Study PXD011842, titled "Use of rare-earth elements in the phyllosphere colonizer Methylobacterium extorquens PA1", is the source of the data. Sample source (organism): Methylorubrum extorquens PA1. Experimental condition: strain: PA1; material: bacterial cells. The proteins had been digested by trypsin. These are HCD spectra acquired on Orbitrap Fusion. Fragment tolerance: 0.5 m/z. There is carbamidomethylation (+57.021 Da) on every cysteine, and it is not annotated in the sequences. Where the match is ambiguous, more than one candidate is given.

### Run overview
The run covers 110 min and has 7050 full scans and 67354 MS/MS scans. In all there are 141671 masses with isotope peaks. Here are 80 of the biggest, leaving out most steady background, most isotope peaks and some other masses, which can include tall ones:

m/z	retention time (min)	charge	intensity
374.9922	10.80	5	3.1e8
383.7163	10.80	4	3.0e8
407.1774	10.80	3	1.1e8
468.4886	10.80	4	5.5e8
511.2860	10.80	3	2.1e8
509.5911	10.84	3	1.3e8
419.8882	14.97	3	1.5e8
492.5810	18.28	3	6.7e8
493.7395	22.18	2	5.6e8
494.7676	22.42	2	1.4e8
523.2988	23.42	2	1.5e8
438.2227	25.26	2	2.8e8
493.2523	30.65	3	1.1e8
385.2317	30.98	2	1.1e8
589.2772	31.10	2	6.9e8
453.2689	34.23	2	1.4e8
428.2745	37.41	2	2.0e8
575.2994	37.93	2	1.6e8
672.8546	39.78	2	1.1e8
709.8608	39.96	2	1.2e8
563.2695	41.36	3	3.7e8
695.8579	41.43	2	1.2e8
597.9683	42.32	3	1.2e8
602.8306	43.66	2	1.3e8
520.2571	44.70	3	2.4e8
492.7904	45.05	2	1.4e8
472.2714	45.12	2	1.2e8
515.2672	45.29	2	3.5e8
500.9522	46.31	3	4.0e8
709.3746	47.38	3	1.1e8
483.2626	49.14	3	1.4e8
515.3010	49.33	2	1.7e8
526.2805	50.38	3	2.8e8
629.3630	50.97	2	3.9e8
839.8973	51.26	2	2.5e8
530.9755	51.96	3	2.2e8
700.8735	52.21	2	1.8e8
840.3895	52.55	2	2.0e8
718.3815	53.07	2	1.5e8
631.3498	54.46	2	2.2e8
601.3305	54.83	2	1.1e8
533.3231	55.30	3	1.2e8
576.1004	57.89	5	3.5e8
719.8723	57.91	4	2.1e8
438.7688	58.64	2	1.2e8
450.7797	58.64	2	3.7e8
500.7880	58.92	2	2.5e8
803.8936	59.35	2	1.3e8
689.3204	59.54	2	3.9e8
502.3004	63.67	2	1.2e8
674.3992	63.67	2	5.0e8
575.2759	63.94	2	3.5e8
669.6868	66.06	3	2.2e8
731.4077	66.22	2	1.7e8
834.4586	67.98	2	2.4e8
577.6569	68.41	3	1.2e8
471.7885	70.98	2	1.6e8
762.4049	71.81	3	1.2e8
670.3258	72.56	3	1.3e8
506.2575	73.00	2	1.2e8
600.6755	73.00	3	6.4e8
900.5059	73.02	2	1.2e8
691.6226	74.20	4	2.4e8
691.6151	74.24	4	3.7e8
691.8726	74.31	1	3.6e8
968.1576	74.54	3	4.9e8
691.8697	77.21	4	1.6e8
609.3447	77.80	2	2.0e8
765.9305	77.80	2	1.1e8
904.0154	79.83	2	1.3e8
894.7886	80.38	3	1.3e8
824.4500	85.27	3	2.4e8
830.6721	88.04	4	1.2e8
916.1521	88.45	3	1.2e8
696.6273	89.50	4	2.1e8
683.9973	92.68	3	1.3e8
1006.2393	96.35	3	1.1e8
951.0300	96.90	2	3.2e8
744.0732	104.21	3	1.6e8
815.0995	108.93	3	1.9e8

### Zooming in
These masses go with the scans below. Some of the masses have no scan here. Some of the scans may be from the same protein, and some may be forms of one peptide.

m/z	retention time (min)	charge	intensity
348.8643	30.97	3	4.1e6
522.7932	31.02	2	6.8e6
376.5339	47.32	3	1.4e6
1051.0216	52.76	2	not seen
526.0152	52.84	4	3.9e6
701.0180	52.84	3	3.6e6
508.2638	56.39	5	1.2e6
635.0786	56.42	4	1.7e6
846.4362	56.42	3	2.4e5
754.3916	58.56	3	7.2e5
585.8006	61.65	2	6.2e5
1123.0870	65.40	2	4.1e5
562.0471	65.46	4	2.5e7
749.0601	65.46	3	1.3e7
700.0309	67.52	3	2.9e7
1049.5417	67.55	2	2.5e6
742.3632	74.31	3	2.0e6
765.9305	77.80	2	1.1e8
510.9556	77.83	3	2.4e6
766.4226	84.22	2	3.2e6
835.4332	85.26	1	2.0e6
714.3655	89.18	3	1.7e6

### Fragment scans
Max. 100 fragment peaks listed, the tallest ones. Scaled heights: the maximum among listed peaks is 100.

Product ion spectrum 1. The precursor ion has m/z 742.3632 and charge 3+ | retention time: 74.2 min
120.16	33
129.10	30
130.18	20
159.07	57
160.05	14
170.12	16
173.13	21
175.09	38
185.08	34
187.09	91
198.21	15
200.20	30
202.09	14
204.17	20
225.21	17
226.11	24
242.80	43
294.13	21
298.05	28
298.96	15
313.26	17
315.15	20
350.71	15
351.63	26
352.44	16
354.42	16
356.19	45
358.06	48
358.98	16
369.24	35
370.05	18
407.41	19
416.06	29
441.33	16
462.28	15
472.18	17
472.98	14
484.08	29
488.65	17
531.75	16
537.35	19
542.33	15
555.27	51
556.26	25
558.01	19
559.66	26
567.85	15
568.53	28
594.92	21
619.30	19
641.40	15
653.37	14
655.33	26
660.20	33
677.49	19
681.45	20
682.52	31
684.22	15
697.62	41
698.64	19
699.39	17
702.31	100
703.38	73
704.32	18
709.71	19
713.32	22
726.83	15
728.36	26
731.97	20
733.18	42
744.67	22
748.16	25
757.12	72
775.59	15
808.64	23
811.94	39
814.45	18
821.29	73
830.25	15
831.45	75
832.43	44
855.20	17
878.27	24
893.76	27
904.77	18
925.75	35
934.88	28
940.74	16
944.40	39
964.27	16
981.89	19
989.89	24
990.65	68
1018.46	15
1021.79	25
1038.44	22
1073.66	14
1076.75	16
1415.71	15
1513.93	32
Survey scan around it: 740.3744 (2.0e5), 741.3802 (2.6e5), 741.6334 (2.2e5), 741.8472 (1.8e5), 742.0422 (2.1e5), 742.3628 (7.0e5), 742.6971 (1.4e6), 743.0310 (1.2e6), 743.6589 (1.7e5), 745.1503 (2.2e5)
Sequence: no confident match

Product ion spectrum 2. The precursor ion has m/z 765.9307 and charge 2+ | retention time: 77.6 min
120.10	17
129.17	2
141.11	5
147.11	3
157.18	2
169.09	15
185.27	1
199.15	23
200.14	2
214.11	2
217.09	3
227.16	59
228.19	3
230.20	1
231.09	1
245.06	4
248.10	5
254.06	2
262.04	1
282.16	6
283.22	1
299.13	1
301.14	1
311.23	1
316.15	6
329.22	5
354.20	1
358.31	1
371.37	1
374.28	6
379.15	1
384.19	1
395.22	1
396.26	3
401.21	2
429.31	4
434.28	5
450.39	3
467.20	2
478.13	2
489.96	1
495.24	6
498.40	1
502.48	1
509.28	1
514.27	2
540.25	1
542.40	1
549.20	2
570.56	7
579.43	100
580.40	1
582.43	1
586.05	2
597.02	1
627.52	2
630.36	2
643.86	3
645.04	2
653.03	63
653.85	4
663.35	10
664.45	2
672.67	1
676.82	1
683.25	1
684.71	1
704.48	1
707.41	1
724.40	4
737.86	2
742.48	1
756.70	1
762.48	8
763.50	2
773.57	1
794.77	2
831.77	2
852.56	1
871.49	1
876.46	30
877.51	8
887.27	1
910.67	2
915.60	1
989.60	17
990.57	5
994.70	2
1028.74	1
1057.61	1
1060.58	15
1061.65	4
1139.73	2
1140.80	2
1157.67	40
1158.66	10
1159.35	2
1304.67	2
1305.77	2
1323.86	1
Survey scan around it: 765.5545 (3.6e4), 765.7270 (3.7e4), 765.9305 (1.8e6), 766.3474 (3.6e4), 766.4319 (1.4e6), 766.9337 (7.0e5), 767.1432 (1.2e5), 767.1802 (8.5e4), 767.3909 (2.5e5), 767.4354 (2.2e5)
Sequence: LLFPAINVNDSVTK (99%)
What each peak is: 120.10: immonium F | 129.17: y1-H2O | 147.11: y1 | 199.15: a2 | 227.16: b2 | 248.10: y2 | 329.22: y3-H2O | 374.28: b3 | 434.28: y4 | 495.24: y9++ | 579.43: y11++ | 643.86: y12-H2O++ | 653.03: y12++ | 663.35: y6 | 664.45: y6 13C | 762.48: y7 | 763.50: y7 13C | 876.46: y8 | 877.51: y8 13C | 989.60: y9 | 990.57: y9 13C | 1060.58: y10 | 1061.65: y10 13C | 1157.67: y11 | 1158.66: y11 13C | 1304.67: y12 | 1305.77: y12 13C

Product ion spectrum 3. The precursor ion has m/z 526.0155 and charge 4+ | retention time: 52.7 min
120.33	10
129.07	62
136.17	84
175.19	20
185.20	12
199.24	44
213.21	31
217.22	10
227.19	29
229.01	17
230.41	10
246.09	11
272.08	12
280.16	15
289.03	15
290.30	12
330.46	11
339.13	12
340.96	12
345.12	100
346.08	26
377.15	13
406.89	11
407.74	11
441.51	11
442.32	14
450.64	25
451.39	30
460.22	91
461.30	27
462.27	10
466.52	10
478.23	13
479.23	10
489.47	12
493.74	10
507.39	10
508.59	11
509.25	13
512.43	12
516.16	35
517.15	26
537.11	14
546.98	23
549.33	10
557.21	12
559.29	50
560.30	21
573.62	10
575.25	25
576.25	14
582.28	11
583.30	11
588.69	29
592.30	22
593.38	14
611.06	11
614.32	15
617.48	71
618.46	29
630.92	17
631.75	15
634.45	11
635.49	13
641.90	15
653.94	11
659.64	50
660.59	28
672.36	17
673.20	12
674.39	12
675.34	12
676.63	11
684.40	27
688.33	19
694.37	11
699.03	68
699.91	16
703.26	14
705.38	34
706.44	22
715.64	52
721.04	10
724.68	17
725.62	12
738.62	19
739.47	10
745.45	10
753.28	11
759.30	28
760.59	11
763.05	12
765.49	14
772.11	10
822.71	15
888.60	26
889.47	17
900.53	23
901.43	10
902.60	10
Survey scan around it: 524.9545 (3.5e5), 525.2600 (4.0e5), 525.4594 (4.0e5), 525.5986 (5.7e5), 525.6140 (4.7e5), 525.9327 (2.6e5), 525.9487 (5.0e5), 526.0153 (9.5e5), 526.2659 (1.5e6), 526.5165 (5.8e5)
Sequence: SKFDNLYGCKESLVDGIR (99%)
What each peak is: 136.17: immonium Y | 175.19: y1 | 345.12: y3 | 460.22: y4 | 461.30: y4 13C | 478.23: b4 | 559.29: y5 | 560.30: y5 13C | 592.30: b5 | 617.48: y11++ | 672.36: y6 | 699.03: y12++ | 705.38: b6 | 715.64: b12++ | 759.30: y7 | 772.11: b13++ | 888.60: y8 | 889.47: y8 13C

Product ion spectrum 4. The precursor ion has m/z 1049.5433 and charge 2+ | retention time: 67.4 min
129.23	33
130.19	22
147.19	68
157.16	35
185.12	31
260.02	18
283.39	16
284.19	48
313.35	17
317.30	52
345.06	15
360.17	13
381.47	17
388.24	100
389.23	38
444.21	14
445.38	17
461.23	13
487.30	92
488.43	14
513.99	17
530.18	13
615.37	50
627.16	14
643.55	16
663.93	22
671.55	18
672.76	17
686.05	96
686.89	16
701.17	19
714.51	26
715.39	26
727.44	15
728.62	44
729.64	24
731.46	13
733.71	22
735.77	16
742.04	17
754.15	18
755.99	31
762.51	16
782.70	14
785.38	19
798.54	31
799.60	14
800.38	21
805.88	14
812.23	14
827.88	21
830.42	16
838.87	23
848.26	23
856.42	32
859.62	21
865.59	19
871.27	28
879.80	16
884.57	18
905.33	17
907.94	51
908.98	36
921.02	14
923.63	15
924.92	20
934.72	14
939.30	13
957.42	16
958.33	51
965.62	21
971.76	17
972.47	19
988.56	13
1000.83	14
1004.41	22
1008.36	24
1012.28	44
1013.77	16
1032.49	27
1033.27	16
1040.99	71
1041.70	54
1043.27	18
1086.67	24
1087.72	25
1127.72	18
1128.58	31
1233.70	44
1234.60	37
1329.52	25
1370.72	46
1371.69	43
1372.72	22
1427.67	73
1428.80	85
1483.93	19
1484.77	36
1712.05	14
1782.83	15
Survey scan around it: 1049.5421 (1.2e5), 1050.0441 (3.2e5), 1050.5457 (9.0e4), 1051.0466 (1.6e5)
Sequence: AIVCNIGHFDNEIQVAGLK (99%)
What each peak is: 129.23: y1-H2O | 147.19: y1 | 157.16: a2 | 185.12: b2 | 260.02: y2 | 284.19: b3 | 317.30: y3 | 388.24: y4 | 444.21: b4 | 487.30: y5 | 488.43: y5 13C | 530.18: a5 | 615.37: y6 | 671.55: b6 | 686.05: y12++ or b12++ | 714.51: y13++ | 728.62: y7 | 729.64: y7 13C | 827.88: y15++ | 848.26: b8-NH3 | 865.59: b8 | 907.94: y16++ | 957.42: y17++ | 971.76: y9 | 1012.28: b9 | 1040.99: precursor-H2O++ | 1086.67: y10 | 1127.72: b10 | 1233.70: y11 | 1234.60: y11 13C | 1370.72: y12 | 1371.69: y12 13C | 1427.67: y13

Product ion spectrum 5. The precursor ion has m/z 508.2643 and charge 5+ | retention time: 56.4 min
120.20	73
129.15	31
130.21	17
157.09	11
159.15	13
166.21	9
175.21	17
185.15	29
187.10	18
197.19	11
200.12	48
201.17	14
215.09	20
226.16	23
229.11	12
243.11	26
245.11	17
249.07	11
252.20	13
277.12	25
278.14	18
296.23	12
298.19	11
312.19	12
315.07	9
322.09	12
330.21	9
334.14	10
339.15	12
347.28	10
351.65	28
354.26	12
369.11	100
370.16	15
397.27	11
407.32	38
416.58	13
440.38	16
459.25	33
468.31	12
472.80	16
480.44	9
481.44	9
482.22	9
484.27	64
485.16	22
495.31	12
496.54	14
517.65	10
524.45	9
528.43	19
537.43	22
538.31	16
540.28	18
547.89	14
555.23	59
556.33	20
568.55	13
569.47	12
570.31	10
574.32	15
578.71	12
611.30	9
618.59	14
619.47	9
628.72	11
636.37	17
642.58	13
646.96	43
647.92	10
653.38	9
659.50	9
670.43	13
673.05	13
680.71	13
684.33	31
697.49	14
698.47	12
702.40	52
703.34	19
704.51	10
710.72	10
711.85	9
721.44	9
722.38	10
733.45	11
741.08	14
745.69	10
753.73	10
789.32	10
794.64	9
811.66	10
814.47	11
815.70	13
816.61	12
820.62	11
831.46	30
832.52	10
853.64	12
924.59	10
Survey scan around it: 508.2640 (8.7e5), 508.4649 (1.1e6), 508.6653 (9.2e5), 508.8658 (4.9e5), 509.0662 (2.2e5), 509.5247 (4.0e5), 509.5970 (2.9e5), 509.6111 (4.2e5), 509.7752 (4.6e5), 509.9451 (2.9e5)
Sequence: NLKWQNIKPQVDEIEFADGHR (98%)
What each peak is: 120.20: immonium F | 159.15: immonium W | 175.21: y1 | 200.12: a2 | 312.19: y2 | 369.11: y3 | 370.16: y3 13C | 484.27: y4 | 485.16: y4 13C | 555.23: y5 | 556.33: y5 13C | 670.43: b5 | 702.40: y6 | 703.34: y6 13C | 831.46: y7 | 832.52: y7 13C

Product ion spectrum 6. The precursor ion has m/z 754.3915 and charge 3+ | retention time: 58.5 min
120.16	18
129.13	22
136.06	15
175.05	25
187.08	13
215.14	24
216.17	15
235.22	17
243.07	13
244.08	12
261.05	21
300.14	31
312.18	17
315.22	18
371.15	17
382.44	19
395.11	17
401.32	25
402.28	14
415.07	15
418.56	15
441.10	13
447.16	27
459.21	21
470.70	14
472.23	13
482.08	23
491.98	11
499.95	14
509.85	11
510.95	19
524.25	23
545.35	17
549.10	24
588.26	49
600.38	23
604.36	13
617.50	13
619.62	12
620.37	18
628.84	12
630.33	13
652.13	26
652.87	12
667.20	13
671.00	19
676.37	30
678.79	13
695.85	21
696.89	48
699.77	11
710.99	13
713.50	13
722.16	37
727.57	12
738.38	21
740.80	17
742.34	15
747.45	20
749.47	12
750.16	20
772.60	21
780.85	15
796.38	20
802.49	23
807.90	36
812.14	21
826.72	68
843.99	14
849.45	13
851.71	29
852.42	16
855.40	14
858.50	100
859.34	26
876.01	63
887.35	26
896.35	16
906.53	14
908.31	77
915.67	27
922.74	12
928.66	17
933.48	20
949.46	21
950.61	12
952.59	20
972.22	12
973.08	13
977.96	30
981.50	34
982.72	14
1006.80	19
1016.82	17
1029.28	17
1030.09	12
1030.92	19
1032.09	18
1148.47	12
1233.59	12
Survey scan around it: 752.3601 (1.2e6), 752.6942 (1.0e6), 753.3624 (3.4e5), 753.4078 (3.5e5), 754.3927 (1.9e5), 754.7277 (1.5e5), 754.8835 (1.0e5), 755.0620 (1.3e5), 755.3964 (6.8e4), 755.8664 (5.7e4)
Sequence: ADIFVTATGNKDIITIEHM[Oxidation]R (98%)
What each peak is: 120.16: immonium F | 175.05: y1 | 187.08: b2 | 300.14: b3 | 447.16: b4 | 459.21: y3 | 588.26: y4 | 617.50: b12++ | 722.16: y12++ | 780.85: b15++ | 802.49: y6 | 807.90: y14++ | 858.50: y15++ | 908.31: y16++ | 981.50: y17++ | 1233.59: b12

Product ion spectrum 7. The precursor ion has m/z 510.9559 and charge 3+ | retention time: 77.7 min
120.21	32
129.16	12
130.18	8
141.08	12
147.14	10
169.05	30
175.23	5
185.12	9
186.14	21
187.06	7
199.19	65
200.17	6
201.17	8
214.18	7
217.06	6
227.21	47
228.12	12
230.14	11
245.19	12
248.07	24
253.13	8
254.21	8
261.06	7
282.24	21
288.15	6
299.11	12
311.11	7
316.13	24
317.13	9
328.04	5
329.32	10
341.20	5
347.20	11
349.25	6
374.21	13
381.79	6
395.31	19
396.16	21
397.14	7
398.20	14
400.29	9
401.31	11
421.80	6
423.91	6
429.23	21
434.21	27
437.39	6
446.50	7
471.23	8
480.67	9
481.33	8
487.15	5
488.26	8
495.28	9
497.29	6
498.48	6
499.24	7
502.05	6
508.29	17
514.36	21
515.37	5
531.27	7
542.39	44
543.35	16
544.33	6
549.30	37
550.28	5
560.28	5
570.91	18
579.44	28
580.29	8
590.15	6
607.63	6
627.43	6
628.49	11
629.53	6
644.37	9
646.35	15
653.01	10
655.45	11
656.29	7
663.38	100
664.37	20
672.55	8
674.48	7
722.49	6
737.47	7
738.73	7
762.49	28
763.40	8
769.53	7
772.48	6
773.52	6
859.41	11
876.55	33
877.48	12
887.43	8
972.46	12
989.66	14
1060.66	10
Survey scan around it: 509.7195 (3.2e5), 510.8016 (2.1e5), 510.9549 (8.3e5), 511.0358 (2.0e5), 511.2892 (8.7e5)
The same neutral mass as scan 2, at another charge and at about the same time. Shared peaks include that scan's y6, y7, y8, y9, y9++, y10, y11++ and y12++.
Sequence: LLFPAINVNDSVTK (99%)
What each peak is: 120.21: immonium F | 129.16: y1-H2O | 147.14: y1 | 199.19: a2 | 227.21: b2 | 230.14: y2-H2O | 248.07: y2 | 329.32: y3-H2O | 347.20: y3 | 374.21: b3 | 381.79: y7++ | 434.21: y4 | 471.23: b4 | 495.28: y9++ | 514.36: a5 | 542.39: b5 | 543.35: b5 13C | 549.30: y5 | 550.28: y5 13C | 579.44: y11++ | 646.35: y6-NH3 | 653.01: y12++ | 655.45: b6 | 663.38: y6 | 664.37: y6 13C | 762.49: y7 | 763.40: y7 13C | 769.53: b7 | 876.55: y8 | 877.48: y8 13C | 989.66: y9 | 1060.66: y10

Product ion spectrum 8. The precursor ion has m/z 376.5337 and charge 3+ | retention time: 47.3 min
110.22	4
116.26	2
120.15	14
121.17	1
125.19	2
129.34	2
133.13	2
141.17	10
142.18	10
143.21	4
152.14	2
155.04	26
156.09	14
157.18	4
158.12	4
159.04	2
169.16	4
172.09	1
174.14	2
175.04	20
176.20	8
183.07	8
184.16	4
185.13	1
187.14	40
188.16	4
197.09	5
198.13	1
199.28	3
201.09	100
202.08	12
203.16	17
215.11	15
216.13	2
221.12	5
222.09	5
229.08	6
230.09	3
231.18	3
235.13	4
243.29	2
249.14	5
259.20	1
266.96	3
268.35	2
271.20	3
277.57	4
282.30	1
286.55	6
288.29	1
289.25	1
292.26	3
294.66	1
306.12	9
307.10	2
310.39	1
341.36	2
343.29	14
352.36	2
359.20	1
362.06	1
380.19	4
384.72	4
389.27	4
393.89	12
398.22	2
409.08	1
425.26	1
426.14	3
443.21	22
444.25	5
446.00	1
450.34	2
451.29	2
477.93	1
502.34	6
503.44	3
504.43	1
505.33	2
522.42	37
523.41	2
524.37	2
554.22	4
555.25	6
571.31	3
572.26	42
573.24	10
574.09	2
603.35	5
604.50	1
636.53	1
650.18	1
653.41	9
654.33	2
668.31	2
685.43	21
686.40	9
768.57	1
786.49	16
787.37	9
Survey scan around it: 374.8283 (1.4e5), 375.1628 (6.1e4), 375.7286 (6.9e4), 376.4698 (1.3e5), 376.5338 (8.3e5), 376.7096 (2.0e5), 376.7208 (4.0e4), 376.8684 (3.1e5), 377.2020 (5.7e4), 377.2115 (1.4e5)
Sequence: DIITIEHMR (99%)
What each peak is: 158.12: y1-NH3 | 175.04: y1 | 201.09: a2 | 229.08: b2 | 306.12: y2 | 343.29: y5++ or b6++ | 393.89: y6++ | 426.14: y3-NH3 | 443.21: y3 or b4 | 450.34: y7++ | 572.26: y4 | 573.24: y4 13C | 685.43: y5 or b6 | 786.49: y6 | 787.37: y6 13C

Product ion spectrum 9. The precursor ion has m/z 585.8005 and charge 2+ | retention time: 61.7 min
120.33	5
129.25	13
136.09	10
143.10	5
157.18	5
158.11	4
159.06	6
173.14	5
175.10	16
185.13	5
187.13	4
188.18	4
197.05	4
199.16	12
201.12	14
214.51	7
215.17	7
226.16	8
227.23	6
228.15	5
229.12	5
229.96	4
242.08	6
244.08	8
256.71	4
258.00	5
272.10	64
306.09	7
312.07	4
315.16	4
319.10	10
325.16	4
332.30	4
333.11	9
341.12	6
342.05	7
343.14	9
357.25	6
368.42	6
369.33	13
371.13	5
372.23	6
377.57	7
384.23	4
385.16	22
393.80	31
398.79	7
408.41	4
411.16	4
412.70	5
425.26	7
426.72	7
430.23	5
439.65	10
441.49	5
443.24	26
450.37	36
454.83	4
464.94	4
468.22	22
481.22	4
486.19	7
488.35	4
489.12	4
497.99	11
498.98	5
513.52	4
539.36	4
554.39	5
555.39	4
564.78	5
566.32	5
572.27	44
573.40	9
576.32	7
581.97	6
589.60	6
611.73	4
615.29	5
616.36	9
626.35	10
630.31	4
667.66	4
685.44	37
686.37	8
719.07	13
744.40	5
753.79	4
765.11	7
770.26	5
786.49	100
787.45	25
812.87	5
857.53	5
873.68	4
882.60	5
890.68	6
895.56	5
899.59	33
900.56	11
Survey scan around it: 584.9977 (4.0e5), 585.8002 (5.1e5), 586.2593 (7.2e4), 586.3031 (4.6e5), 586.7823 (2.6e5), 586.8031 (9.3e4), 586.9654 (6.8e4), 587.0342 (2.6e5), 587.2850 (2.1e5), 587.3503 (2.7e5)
Compared with scan 8, this peptide measures about 43.01 Da heavier. Shared peaks include scan 8's y1, y2, y4, y6, y6++ and y7++. Moved by the same mass: scan 8's b2 to 272.10.
Sequence: [Carbamyl]-DIITIEHMR (85%) / another sequence or form (15%)
What each peak is: 159.06: b1 | 175.10: y1 | 244.08: a2 | 272.10: b2 | 306.09: y2 | 343.14: y5++ | 357.25: a3 | 385.16: b3 | 393.80: y6++ | 425.26: y3-H2O | 443.24: y3 | 450.37: y7++ | 468.22: b4-H2O | 486.19: b4 | 497.99: y8-H2O++ | 572.27: y4 | 573.40: y4 13C | 685.44: y5 | 686.37: y5 13C | 786.49: y6 | 787.45: y6 13C | 899.59: y7 | 900.56: y7 13C

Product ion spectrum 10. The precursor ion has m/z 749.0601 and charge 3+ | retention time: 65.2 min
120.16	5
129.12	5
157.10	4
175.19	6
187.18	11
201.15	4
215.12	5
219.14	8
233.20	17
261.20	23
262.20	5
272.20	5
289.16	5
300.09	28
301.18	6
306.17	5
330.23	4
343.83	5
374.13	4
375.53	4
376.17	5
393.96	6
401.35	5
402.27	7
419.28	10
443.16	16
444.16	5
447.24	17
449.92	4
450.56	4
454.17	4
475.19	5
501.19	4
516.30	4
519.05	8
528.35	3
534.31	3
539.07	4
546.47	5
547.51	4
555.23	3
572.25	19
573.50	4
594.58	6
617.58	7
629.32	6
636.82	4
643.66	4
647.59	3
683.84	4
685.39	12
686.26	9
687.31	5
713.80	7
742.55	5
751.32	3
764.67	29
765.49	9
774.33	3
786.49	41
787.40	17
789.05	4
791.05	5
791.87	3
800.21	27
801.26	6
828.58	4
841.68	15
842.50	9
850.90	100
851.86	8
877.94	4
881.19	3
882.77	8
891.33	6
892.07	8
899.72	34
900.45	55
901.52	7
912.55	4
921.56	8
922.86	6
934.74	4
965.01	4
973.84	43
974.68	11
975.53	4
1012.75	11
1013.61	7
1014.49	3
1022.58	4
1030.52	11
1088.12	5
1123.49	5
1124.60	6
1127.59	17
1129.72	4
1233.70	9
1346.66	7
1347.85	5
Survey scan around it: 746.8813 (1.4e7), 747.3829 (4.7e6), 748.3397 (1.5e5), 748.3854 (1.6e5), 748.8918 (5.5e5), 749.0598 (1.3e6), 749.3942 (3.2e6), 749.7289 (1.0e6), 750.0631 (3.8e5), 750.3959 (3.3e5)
Against scan 6, this peptide measures about 15.99 Da lighter. The peaks in common include scan 6's b2, b3, b4, b12 and y1. Moved by the same mass, divided by the ion's charge: that scan's y3 to 443.16, y4 to 572.25, y6 to 786.49, y14++ to 800.21, y15++ to 850.90.
Sequence: ADIFVTATGNKDIITIEHMR (99%)
What each peak is: 120.16: immonium F | 175.19: y1 | 187.18: b2 | 272.20: a3 | 300.09: b3 | 306.17: y2 | 419.28: a4 or y10+++ | 443.16: y3 | 444.16: y3 13C | 447.24: b4 | 546.47: b5 | 572.25: y4 | 629.32: b6-H2O | 685.39: y5 or y11++ | 764.67: y13++ | 786.49: y6 | 787.40: y6 13C | 800.21: y14++ | 841.68: y15-H2O++ | 850.90: y15++ | 900.45: y16++ | 973.84: y17++ | 1012.75: y8 | 1013.61: y8 13C | 1030.52: y18++ | 1127.59: y9 | 1233.70: b12 | 1346.66: b13 | 1347.85: b13 13C

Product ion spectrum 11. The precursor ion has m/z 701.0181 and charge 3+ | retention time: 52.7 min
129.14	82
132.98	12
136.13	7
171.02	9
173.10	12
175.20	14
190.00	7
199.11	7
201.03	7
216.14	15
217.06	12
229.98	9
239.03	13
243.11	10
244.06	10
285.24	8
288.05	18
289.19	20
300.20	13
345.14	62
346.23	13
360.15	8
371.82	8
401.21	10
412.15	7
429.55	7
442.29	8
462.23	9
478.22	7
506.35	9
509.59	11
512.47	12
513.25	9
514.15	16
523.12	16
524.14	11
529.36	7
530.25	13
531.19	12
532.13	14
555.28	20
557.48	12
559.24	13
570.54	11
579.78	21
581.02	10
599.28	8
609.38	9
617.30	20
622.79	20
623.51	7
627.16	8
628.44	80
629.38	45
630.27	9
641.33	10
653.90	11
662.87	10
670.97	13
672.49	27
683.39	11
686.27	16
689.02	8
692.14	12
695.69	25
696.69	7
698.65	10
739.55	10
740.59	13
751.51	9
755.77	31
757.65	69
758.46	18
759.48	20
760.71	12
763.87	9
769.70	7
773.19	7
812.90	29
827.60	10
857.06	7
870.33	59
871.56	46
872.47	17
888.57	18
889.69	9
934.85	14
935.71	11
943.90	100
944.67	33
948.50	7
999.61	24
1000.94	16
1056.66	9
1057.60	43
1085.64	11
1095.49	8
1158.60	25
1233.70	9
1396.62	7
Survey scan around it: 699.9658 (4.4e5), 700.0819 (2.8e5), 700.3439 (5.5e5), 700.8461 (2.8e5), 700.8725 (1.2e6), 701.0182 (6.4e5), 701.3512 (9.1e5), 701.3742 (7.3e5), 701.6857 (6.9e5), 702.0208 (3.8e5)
Same neutral mass as scan 3, at another charge and at about the same time. The peaks in common include scan 3's b4, y1, y3, y5, y6, y7, y8 and y11++.
Sequence: SKFDNLYGCKESLVDGIR (99%)
What each peak is: 136.13: immonium Y | 175.20: y1 | 199.11: b2-NH3 | 216.14: b2 | 288.05: y2 | 345.14: y3 | 412.15: y11+++ | 478.22: b4 | 559.24: y5 | 617.30: y11++ | 662.87: b11-H2O++ | 672.49: y6 | 755.77: y13++ | 759.48: y7 | 870.33: y15++ | 888.57: y8 | 889.69: y8 13C | 943.90: y16++ | 1085.64: b9 | 1233.70: y11 | 1396.62: y12

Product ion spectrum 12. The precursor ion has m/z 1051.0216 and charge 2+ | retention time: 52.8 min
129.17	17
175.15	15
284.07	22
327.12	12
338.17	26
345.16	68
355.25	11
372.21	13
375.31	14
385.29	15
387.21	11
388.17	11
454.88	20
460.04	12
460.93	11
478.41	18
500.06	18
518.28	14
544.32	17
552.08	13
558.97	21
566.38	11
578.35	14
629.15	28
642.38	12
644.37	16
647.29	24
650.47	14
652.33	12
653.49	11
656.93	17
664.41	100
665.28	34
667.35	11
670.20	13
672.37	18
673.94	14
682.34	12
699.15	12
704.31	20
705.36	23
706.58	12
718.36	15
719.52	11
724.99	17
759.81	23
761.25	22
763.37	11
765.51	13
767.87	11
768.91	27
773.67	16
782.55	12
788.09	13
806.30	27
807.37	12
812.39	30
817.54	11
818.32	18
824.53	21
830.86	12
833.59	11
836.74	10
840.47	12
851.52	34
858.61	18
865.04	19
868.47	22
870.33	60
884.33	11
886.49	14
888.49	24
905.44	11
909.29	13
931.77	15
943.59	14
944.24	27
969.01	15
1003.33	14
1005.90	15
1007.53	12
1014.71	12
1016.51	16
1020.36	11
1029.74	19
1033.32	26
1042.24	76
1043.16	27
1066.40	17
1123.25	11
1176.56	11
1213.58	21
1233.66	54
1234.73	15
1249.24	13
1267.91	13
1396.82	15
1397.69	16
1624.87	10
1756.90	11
Same neutral mass as scan 11, at another charge and at about the same time. Shared peaks include that scan's y1, y6, y8, y11, y12, y15++ and y16++.
Sequence: SKFDNLYGCKESLVDGIR (99%)
What each peak is: 175.15: y1 | 345.16: y3 or b3-H2O | 672.37: y6 | 705.36: b6 | 812.39: y14++ | 840.47: a7 | 851.52: b7-NH3 | 868.47: b7 | 870.33: y15++ | 888.49: y8 | 943.59: y16++ | 1007.53: y17++ | 1016.51: y9 | 1042.24: precursor-H2O++ | 1176.56: y10 | 1213.58: b10 | 1233.66: y11 | 1234.73: y11 13C | 1396.82: y12 | 1397.69: y12 13C | 1624.87: b14-NH3 | 1756.90: b15

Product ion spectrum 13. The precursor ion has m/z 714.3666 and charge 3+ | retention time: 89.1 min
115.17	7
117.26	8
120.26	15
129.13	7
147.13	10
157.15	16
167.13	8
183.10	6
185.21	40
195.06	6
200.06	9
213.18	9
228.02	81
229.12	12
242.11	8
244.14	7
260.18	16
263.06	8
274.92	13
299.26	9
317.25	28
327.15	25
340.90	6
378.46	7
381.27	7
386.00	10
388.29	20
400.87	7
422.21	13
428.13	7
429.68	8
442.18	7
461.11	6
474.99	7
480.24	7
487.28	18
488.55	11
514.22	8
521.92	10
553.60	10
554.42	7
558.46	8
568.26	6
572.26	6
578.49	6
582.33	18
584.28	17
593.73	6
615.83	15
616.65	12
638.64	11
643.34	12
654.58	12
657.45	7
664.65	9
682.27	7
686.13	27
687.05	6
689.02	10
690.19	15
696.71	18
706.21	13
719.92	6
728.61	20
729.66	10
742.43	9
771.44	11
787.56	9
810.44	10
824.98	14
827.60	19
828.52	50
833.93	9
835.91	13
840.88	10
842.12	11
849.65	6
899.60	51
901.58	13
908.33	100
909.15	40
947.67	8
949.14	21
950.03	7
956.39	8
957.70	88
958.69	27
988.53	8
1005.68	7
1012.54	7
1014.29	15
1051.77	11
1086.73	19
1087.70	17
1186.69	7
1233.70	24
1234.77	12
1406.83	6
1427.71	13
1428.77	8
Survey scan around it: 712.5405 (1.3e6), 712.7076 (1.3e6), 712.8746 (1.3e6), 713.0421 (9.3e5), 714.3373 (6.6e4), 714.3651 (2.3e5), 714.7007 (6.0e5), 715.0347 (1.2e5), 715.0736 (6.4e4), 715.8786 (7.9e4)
Compared with scan 4, the neutral mass is about 43.01 Da heavier. Recurring here: that scan's y2, y3, y4, y7, y10, y11, y13 and y17++. Moved by the same mass: that scan's b2 to 228.02, b3 to 327.15.
Sequence: [Carbamyl]-AIVCNIGHFDNEIQVAGLK (85%) / another sequence or form (15%)
What each peak is: 115.17: b1 | 120.26: immonium F | 129.13: y1-H2O | 147.13: y1 | 228.02: b2 | 242.11: y2-H2O | 260.18: y2 | 299.26: a3 or y3-H2O | 317.25: y3 | 327.15: b3 | 388.29: y4 | 487.28: y5 or b4 | 584.28: b5-NH3 | 686.13: y12++ | 728.61: y7 | 729.66: y7 13C | 771.44: b7 | 908.33: b8 or y16++ | 957.70: y17++ | 1014.29: y18++ | 1086.73: y10 | 1233.70: y11 | 1234.77: y11 13C | 1427.71: y13 | 1428.77: y13 13C

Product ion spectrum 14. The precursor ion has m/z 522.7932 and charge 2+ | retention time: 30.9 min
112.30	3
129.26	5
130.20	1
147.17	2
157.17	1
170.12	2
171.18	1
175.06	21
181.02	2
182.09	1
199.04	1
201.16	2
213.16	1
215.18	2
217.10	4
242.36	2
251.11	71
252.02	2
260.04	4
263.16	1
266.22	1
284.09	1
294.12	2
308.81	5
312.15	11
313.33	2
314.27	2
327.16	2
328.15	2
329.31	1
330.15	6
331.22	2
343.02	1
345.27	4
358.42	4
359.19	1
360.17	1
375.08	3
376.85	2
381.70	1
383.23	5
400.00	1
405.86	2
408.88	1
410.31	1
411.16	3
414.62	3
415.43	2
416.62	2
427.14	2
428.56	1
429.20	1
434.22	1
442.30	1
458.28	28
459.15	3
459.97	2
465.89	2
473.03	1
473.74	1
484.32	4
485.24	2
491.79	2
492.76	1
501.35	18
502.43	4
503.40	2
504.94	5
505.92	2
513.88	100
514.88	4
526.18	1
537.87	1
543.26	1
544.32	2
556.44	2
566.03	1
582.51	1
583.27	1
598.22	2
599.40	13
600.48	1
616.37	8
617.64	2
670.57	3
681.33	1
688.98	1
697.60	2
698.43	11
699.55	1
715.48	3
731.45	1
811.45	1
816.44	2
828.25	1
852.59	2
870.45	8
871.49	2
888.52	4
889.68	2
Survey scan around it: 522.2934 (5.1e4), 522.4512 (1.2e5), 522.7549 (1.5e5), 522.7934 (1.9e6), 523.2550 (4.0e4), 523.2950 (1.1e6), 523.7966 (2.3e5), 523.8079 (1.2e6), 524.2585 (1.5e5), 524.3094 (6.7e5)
Sequence: ESLVDGIRR (99%)
What each peak is: 175.06: y1 | 217.10: b2 | 251.11: y4++ | 308.81: y5++ | 312.15: b3-H2O | 330.15: b3 | 331.22: y2 | 411.16: b4-H2O | 458.28: y8++ | 484.32: y4-NH3 | 485.24: y4-NH3 13C | 501.35: y4 | 502.43: y4 13C | 513.88: precursor-H2O++ | 544.32: b5 | 599.40: y5-NH3 | 600.48: y5-NH3 13C | 616.37: y5 | 698.43: y6-NH3 | 699.55: y6-NH3 13C | 715.48: y6 | 870.45: b8 | 871.49: b8 13C

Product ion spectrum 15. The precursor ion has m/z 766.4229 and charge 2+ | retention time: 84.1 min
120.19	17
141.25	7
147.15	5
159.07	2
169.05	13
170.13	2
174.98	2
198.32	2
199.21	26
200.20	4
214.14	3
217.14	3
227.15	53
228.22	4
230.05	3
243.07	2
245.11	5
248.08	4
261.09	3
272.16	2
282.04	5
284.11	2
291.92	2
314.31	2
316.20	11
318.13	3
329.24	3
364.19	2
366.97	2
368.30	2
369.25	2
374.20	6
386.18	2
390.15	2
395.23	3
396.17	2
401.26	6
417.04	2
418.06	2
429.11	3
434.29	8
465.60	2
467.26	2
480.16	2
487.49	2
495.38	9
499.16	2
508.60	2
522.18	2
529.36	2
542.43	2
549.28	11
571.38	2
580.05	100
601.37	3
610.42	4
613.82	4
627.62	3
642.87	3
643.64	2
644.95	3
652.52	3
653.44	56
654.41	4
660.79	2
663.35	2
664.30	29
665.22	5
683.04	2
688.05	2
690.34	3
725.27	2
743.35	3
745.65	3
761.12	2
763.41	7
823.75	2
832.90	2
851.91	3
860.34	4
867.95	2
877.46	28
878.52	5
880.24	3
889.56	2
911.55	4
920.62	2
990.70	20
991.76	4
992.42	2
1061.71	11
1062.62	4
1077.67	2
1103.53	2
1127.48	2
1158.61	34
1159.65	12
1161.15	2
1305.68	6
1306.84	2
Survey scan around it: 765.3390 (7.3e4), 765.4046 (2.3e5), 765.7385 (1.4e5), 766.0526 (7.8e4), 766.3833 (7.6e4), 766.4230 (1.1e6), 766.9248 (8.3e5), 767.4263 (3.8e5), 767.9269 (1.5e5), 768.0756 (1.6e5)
Relative to scan 2, this peptide measures about 0.98 Da heavier. The peaks in common include scan 2's b2, b3, y1, y2, y4 and y12++.
Sequence: LLFPAINVN[Deamidated]DSVTK (98%)
What each peak is: 120.19: immonium F | 147.15: y1 | 199.21: a2 | 227.15: b2 | 248.08: y2 | 329.24: y3-H2O | 374.20: b3 | 434.29: y4 | 549.28: y5 | 580.05: y11++ | 653.44: y12++ | 664.30: y6 | 665.22: y6 13C | 763.41: y7 | 860.34: y8-NH3 | 877.46: y8 | 878.52: y8 13C | 990.70: y9 | 991.76: y9 13C | 1061.71: y10 | 1062.62: y10 13C | 1158.61: y11 | 1159.65: y11 13C | 1305.68: y12 | 1306.84: y12 13C

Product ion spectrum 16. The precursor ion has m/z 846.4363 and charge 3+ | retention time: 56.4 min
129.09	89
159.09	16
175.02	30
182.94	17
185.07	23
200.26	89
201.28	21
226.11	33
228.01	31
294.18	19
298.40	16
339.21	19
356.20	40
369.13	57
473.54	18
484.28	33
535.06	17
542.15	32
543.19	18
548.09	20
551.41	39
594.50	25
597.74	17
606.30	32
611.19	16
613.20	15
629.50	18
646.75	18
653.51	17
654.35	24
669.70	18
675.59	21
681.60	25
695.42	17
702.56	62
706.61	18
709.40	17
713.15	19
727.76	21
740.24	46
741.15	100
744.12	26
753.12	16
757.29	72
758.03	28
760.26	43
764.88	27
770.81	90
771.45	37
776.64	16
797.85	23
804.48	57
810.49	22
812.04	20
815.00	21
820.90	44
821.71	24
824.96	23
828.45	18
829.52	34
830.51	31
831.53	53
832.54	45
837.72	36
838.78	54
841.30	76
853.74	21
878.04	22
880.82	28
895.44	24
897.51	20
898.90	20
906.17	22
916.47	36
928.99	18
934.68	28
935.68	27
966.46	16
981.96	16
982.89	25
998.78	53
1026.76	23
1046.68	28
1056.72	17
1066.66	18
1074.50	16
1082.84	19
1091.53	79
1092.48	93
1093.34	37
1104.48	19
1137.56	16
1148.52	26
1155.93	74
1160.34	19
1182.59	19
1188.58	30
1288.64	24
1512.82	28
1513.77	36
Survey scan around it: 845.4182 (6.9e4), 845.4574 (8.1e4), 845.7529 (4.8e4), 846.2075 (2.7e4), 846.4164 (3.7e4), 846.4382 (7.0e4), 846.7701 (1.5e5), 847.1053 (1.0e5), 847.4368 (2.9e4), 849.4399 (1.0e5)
Same neutral mass as scan 5, at another charge and at about the same time. Shared peaks include that scan's y1, y3, y4, y6 and y7.
Sequence: NLKWQNIKPQVDEIEFADGHR (99%)
What each peak is: 159.09: immonium W | 175.02: y1 | 200.26: a2 | 228.01: b2 | 294.18: y2-H2O | 339.21: b3-NH3 | 356.20: b3 | 369.13: y3 | 484.28: y4 | 675.59: b11++ | 702.56: y6 | 757.29: y13++ | 770.81: y19+++ | 797.85: b13++ | 820.90: y14++ | 831.53: y7 | 897.51: b7 | 934.68: y16++ | 998.78: y17++ | 1091.53: y18++ | 1155.93: y19++ | 1182.59: b20++ | 1188.58: y10 | 1512.82: y13

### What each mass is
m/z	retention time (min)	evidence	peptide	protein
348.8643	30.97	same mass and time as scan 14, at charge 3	ESLVDGIRR	ahcY
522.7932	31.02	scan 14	ESLVDGIRR	ahcY
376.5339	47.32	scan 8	DIITIEHMR	ahcY
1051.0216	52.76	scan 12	SKFDNLYGCKESLVDGIR	ahcY
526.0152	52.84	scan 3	SKFDNLYGCKESLVDGIR	ahcY
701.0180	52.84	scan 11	SKFDNLYGCKESLVDGIR	ahcY
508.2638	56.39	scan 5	NLKWQNIKPQVDEIEFADGHR	ahcY
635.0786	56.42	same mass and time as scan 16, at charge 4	NLKWQNIKPQVDEIEFADGHR	ahcY
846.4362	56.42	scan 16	NLKWQNIKPQVDEIEFADGHR	ahcY
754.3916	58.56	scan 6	ADIFVTATGNKDIITIEHM[Oxidation]R	ahcY
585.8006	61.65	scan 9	[Carbamyl]-DIITIEHMR	ahcY
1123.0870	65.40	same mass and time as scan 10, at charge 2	ADIFVTATGNKDIITIEHMR	ahcY
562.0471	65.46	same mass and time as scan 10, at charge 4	ADIFVTATGNKDIITIEHMR	ahcY
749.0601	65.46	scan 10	ADIFVTATGNKDIITIEHMR	ahcY
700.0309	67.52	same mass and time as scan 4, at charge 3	AIVCNIGHFDNEIQVAGLK	ahcY
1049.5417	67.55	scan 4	AIVCNIGHFDNEIQVAGLK	ahcY
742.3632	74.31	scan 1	unassigned	-
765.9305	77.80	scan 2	LLFPAINVNDSVTK	ahcY
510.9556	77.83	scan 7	LLFPAINVNDSVTK	ahcY
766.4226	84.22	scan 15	LLFPAINVN[Deamidated]DSVTK	ahcY
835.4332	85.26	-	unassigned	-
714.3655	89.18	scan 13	[Carbamyl]-AIVCNIGHFDNEIQVAGLK	ahcY

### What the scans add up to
- Scans 2, 3, 4, 5, 6, 7, 8, 9, 10, 11, 12, 13, 14, 15 and 16: 7 peptides of Adenosylhomocysteinase (ahcY, A9VYP7, Methylorubrum extorquens). These scans cover residues 211-243, 307-326 and 332-371 of its 468 residues.